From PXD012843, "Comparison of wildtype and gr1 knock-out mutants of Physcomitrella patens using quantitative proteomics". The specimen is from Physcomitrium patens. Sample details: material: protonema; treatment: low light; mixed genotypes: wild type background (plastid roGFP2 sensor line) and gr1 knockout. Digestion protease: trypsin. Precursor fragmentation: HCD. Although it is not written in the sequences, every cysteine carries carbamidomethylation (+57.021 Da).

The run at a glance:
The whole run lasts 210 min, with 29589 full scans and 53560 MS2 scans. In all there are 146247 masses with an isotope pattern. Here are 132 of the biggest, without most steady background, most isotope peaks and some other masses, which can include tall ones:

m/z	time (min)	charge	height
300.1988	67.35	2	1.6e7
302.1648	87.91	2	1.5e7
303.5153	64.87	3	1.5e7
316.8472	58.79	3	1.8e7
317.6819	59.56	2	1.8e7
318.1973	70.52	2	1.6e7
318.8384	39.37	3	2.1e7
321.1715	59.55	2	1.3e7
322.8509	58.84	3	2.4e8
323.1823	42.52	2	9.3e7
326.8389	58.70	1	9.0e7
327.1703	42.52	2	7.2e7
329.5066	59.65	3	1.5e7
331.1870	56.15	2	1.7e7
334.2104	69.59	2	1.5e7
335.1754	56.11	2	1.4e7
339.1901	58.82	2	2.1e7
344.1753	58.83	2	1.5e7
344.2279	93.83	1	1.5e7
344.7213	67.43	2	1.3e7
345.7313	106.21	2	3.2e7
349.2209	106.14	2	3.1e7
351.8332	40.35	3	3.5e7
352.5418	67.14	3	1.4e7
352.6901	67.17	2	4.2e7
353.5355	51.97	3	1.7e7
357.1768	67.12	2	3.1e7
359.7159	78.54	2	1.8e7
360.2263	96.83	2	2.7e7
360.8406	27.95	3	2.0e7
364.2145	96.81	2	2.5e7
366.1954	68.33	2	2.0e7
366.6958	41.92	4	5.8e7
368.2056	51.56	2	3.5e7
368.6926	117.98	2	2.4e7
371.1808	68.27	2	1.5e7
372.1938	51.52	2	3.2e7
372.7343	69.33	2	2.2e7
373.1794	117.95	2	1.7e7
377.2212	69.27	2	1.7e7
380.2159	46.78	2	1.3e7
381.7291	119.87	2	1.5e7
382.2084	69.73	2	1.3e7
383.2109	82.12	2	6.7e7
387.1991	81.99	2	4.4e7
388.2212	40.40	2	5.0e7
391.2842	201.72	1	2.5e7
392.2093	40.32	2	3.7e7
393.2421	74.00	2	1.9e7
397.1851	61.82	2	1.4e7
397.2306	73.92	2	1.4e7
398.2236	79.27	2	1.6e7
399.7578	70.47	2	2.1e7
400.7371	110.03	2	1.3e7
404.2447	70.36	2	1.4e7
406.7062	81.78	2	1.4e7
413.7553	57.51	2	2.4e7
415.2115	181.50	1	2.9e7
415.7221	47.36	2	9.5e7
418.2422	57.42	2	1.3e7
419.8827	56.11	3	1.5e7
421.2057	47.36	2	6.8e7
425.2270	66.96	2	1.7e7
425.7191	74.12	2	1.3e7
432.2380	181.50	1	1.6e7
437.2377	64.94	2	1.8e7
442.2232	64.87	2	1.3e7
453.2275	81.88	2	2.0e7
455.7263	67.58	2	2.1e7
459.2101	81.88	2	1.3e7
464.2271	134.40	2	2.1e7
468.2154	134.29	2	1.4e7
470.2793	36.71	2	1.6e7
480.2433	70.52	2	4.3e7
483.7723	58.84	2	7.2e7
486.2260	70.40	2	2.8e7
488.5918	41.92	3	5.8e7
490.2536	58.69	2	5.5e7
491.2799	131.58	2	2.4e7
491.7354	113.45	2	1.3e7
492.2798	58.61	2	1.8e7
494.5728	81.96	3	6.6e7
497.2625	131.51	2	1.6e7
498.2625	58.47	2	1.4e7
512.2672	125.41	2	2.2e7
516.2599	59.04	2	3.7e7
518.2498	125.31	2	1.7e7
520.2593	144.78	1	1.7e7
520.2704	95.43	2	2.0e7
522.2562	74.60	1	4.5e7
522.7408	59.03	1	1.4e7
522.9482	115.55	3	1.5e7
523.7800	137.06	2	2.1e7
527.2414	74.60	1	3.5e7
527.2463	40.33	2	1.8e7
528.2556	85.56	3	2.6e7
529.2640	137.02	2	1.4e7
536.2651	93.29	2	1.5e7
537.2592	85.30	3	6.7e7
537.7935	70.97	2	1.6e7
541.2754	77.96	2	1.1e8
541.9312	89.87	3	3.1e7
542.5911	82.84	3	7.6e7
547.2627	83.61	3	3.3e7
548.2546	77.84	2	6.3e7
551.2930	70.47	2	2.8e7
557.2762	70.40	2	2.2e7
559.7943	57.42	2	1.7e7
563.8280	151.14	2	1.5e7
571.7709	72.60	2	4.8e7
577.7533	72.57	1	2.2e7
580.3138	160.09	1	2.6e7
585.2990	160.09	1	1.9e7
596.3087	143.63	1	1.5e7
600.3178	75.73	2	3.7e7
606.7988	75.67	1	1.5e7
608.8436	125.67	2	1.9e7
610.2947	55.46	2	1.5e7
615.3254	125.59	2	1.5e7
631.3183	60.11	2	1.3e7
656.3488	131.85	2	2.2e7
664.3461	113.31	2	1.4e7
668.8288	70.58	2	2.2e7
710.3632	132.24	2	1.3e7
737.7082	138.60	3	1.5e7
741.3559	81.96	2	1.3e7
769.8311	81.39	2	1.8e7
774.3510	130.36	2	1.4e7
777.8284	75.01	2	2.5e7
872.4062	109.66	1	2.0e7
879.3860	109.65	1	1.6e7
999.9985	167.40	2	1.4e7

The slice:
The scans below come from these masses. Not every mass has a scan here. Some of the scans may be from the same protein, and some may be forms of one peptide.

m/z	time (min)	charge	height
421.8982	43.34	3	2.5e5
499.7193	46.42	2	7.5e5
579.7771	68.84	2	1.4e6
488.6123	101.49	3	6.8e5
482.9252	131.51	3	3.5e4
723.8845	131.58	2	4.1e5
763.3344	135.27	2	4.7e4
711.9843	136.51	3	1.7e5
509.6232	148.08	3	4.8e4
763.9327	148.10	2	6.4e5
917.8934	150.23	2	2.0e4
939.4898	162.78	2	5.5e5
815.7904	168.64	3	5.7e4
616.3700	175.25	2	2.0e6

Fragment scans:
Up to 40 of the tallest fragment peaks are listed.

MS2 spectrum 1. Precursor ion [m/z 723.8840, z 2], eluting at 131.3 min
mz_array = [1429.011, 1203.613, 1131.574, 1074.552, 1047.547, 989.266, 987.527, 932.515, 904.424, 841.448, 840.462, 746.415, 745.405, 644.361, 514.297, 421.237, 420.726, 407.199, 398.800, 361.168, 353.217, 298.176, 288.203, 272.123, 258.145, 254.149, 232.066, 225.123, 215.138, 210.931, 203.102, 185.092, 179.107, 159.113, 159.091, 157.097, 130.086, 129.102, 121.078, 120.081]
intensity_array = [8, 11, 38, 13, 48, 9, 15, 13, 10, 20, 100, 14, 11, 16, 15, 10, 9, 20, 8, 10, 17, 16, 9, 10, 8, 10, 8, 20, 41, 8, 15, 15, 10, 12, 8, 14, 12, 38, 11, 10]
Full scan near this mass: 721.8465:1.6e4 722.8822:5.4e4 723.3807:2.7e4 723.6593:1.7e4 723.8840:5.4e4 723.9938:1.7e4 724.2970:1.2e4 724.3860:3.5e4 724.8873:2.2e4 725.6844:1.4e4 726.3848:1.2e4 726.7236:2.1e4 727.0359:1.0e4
Top hit: TTIGSFPQTPELR
Confidence in the match: very strong
Peak assignments:
ion	m/z
imm F	120.081
b2-H2O	185.092
b2	203.102
int IGS	258.145
y2	288.203
b3-H2O	298.176
y7++	420.726
y4	514.297
y7	840.462
y8	987.527
y9	1074.552
y10	1131.574

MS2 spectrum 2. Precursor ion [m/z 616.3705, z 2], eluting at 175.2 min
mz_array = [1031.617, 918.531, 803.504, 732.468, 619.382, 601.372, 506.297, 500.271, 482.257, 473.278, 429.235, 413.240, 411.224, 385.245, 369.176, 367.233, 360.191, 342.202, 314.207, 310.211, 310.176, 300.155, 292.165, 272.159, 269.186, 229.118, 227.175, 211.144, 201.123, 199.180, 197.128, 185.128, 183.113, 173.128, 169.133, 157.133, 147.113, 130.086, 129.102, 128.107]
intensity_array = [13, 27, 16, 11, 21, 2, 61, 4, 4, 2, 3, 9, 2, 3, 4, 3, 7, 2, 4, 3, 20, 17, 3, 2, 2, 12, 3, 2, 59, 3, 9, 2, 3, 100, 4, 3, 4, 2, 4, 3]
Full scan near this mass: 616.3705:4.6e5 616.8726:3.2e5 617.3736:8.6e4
Top hit: SLLDAILPVYK
Confidence in the match: very strong
Peak assignments:
ion	m/z
y1-H2O	129.102
y1-NH3	130.086
y1	147.113
int AI-CO	157.133
int PV-CO	169.133
a2	173.128
b2-H2O	183.113
int AI	185.128
int PV	197.128
int LL-CO	199.180
b2	201.123
int LP	211.144
int LL	227.175
int LD	229.118
y2-H2O	292.165
int LDA	300.155
y2	310.176
int LPV	310.211
b3	314.207
int LLD	342.202
int PVY	360.191
b4-H2O	411.224
int LLDA	413.240
b4	429.235
int LPVY	473.278
b5-H2O	482.257
b5	500.271
y4	506.297
y5	619.382
y6	732.468
y7	803.504
y8	918.531
y9	1031.617

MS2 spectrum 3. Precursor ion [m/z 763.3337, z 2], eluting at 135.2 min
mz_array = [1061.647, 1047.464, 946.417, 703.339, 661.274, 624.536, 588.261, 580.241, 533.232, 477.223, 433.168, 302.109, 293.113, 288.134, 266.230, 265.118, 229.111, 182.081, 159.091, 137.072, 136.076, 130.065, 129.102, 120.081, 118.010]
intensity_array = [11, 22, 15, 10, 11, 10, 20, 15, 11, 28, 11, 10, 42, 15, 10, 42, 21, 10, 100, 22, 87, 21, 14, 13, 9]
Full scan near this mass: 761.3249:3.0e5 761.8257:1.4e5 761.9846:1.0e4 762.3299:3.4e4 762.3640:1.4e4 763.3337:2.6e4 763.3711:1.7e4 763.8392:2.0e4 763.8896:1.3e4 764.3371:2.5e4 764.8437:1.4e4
Top hit: YEWTGGEIGHDVY
Confidence in the match: very strong
Peak assignments:
ion	m/z
imm Y	136.076
imm W	159.091
y1	182.081
a2	265.118
int WT	288.134
b2	293.113
y4	533.232
b4	580.241
y6	703.339
y9	946.417
y10	1047.464

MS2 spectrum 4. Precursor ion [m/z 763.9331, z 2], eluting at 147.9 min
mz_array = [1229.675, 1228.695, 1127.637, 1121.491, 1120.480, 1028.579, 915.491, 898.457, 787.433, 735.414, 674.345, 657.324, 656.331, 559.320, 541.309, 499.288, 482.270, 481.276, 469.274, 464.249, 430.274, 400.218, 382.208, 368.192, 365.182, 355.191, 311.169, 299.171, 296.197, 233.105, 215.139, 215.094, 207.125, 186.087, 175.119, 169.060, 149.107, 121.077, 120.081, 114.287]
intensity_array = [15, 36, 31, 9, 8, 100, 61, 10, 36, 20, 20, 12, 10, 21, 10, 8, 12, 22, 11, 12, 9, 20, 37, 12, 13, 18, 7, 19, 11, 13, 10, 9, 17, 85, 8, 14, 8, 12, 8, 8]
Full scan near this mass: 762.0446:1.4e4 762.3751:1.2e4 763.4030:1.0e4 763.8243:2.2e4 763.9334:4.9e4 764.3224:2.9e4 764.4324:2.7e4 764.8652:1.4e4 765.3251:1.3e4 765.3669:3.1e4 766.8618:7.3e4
Top hit: ANITVIQIDEAALR
Confidence in the match: very strong
Peak assignments:
ion	m/z
b2-NH3	169.060
y1	175.119
b2	186.087
int IT	215.139
b3	299.171
b4-H2O	382.208
b4	400.218
y4	430.274
b5-H2O	481.276
b5	499.288
y5-H2O	541.309
y5	559.320
y6-H2O	656.331
y6-NH3	657.324
y6	674.345
y7	787.433
y8-NH3	898.457
y8	915.491
y9	1028.579
y10	1127.637
y11	1228.695

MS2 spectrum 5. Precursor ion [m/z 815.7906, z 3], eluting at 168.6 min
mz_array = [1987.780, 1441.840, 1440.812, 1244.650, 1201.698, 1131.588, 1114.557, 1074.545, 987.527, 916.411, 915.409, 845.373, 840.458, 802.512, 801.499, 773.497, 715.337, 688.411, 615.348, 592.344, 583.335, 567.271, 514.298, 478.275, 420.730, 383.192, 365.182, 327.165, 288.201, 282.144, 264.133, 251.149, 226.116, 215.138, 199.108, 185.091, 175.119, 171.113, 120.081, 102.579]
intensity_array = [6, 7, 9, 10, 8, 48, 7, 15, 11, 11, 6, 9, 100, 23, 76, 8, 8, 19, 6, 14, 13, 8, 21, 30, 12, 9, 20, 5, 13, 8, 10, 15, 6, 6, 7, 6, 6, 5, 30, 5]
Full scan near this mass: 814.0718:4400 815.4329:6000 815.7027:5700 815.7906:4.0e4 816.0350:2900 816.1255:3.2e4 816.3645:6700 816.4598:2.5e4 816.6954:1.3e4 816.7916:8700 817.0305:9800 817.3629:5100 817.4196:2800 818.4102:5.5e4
Against scan 1, the neutral mass is about 998.60 Da heavier. Shared peaks include that scan's y2, y4, y7, y7++, y8, y9 and y10. Moved by the same mass: scan 1's b2 to 1201.698 (b11 here).
Top hit: HLNLPILPTTTIGSFPQTPELR
Confidence in the match: very strong
Peak assignments:
ion	m/z
imm F	120.081
int IG	171.113
y1	175.119
int PT	199.108
int TI	215.138
b2	251.149
y2	288.201
int PQT	327.165
y7++	420.730
b4	478.275
y4	514.298
b11-H2O++	592.344
y5	615.348
b6	688.411
b7	801.499
y7	840.458
y8	987.527
y9	1074.545
y10-NH3	1114.557
y10	1131.588
b11	1201.698
y11	1244.650
b14-H2O	1440.812

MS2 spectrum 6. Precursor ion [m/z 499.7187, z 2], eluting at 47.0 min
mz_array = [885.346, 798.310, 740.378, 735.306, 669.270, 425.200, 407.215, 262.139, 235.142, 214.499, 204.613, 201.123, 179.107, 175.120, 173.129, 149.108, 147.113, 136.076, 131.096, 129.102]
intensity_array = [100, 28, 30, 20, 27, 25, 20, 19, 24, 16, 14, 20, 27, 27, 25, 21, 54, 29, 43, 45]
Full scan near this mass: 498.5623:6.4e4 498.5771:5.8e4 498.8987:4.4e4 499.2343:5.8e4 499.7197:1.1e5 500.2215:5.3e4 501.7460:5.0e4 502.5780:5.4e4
Top hit: ISEEDYDK
Confidence in the match: very strong
Peak assignments:
ion	m/z
y1-H2O	129.102
imm Y	136.076
y1	147.113
a2	173.129
b2	201.123
y2	262.139
y3	425.200
y5	669.270
y6	798.310
y7	885.346

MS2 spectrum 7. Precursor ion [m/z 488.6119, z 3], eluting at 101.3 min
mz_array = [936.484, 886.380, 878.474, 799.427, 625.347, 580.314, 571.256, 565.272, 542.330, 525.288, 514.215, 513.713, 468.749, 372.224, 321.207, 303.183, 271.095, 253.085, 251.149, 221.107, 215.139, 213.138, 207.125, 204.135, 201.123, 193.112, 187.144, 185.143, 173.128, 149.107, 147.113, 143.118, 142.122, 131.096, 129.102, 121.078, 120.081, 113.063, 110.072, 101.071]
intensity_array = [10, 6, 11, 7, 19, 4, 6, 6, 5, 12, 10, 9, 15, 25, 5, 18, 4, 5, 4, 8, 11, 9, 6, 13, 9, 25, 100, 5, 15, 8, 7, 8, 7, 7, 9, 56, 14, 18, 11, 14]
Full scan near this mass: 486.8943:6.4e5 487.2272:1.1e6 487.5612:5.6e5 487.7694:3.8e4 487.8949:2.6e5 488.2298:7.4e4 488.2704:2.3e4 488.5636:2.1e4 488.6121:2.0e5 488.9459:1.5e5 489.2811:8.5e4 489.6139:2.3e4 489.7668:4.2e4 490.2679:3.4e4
Top hit: TLSIIHEQGLPAGK
Confidence in the match: very strong
Peak assignments:
ion	m/z
imm Q	101.071
imm H	110.072
y1-H2O	129.102
y1	147.113
int LS-CO	173.128
a2	187.144
int LS	201.123
y2	204.135
b2	215.139
int IH	251.149
y4	372.224
y9++	468.749
y10++	525.288
y6	542.330
y12++	625.347
y8	799.427
y9	936.484

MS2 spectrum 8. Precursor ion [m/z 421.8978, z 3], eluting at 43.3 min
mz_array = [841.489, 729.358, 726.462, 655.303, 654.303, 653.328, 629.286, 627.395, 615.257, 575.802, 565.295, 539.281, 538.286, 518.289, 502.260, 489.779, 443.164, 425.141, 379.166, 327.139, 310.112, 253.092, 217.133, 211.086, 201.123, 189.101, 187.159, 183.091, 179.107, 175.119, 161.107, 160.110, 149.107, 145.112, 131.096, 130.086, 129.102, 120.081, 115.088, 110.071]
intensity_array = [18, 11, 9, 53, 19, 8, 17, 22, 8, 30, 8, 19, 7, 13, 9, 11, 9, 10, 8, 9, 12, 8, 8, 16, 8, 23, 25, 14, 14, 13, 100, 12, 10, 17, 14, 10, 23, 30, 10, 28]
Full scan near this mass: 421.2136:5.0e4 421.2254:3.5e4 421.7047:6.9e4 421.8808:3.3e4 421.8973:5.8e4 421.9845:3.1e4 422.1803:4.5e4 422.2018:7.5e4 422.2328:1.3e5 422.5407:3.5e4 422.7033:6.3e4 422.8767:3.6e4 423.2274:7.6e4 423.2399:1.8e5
Top hit: LDGHDVGGRPLK
Confidence in the match: very strong
Peak assignments:
ion	m/z
imm H	110.071
y1-H2O	129.102
y1-NH3	130.086
a2	201.123
int DGH	310.112
int DGHD	425.141
y9++	489.779
y10++	518.289
y11++	575.802
y6	627.395
y7	726.462
y8	841.489

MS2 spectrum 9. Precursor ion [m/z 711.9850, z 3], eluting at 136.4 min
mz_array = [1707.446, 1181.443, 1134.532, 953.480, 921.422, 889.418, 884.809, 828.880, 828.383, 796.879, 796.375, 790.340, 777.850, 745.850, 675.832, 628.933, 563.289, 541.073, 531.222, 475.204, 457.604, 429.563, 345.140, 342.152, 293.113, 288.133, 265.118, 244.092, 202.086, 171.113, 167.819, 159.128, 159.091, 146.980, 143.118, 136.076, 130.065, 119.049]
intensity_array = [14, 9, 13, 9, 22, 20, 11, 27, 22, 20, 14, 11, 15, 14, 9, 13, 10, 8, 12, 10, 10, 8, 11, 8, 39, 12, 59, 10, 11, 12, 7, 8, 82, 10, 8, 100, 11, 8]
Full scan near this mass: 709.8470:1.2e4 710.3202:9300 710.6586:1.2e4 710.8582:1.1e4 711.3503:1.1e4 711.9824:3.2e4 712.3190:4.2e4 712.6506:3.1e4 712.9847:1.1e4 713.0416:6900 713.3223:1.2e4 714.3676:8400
Top hit: YEWTGGEIGHDVYFSM[Oxidation]AR
Confidence in the match: strong
Peak assignments:
ion	m/z
imm Y	136.076
int IG-CO	143.118
imm W	159.091
int IG	171.113
int GGE	244.092
a2	265.118
int WT	288.133
b2	293.113
int TGGE	345.140
y5-CH4SO	563.289
y14-CH4SO++	745.850
y14++	777.850
y6	790.340
y15-CH4SO++	796.375
y15-CH4SO++ isotope	796.879
y15++	828.383
y15++ isotope	828.880
y7	889.418
y16++	921.422
y10-CH4SO	1134.532

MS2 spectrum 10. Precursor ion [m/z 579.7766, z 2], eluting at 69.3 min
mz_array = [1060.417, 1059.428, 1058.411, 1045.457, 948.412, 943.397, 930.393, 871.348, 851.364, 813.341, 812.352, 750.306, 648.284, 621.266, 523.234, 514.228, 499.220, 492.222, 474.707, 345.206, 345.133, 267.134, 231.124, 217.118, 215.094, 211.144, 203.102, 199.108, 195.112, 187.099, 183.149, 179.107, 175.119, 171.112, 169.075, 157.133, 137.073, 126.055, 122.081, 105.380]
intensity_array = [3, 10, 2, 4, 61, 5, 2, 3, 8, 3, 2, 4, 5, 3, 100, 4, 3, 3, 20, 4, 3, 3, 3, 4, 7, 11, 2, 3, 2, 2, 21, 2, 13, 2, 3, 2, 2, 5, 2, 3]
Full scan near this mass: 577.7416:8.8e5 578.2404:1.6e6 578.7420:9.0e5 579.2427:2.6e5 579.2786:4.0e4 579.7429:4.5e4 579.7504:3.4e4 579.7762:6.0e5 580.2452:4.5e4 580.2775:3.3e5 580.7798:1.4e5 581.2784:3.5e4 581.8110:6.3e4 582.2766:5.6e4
Top hit: IPPTEEMADR
Confidence in the match: very strong
Peak assignments:
ion	m/z
int PT-CO	171.112
y1	175.119
a2	183.149
int PP	195.112
int PT	199.108
b2	211.144
y8++	474.707
y4	492.222
y9-H2O++	514.228
y9++	523.234
y5	621.266
y6	750.306
y8-H2O	930.393
y8	948.412
y9	1045.457

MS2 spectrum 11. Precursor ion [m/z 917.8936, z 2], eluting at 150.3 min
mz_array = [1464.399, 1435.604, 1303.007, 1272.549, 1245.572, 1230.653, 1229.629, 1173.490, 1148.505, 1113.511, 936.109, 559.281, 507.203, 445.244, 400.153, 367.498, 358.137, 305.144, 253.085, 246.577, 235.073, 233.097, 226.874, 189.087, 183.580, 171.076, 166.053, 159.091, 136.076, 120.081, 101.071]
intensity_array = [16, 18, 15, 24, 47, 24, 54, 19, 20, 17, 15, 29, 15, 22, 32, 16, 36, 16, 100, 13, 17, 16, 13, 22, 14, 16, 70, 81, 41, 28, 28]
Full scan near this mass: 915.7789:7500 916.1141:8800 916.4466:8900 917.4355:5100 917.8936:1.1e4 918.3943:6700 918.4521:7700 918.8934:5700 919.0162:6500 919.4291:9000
Top hit: YGWTGGEIGHDVYFSM[Oxidation]
Confidence in the match: strong
Peak assignments:
ion	m/z
imm F	120.081
imm Y	136.076
imm W	159.091
y1	166.053
y2-CH4SO	189.087
y2-H2O	235.073
y2	253.085
y3	400.153
b11	1173.490
b12	1272.549
b13	1435.604

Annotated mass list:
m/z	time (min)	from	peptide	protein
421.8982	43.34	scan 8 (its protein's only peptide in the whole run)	LDGHDVGGRPLK	RRM domain-containing protein (A0A2K1JQ71) (rests on one peptide)
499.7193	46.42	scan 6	ISEEDYDK	5-methyltetrahydropteroyltriglutamate--homocysteine S-methyltransferase (A9RT52)
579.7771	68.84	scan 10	IPPTEEMADR	5-methyltetrahydropteroyltriglutamate--homocysteine S-methyltransferase (A9RT52)
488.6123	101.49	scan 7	TLSIIHEQGLPAGK	5-methyltetrahydropteroyltriglutamate--homocysteine S-methyltransferase (A9RT52)
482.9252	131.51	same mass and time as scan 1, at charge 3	TTIGSFPQTPELR	5-methyltetrahydropteroyltriglutamate--homocysteine S-methyltransferase (A9RT52)
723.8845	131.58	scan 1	TTIGSFPQTPELR	5-methyltetrahydropteroyltriglutamate--homocysteine S-methyltransferase (A9RT52)
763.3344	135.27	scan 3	YEWTGGEIGHDVY	5-methyltetrahydropteroyltriglutamate--homocysteine S-methyltransferase (A9RT52)
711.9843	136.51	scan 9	YEWTGGEIGHDVYFSM[Oxidation]AR	5-methyltetrahydropteroyltriglutamate--homocysteine S-methyltransferase (A9RT52)
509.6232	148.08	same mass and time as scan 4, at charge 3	ANITVIQIDEAALR	5-methyltetrahydropteroyltriglutamate--homocysteine S-methyltransferase (A9RT52)
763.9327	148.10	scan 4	ANITVIQIDEAALR	5-methyltetrahydropteroyltriglutamate--homocysteine S-methyltransferase (A9RT52)
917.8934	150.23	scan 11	YGWTGGEIGHDVYFSM[Oxidation]	a variant or close relative of 5-methyltetrahydropteroyltriglutamate--homocysteine S-methyltransferase (A9RT52)
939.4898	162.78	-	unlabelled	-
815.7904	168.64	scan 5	HLNLPILPTTTIGSFPQTPELR	5-methyltetrahydropteroyltriglutamate--homocysteine S-methyltransferase (A9RT52)
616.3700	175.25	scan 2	SLLDAILPVYK	5-methyltetrahydropteroyltriglutamate--homocysteine S-methyltransferase (A9RT52)

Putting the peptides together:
- Scans 1, 2, 3, 4, 5, 6, 7, 9, 10 and 11: 10 peptides of 5-methyltetrahydropteroyltriglutamate--homocysteine S-methyltransferase (LOC112274142, A9RT52) or of its close relatives.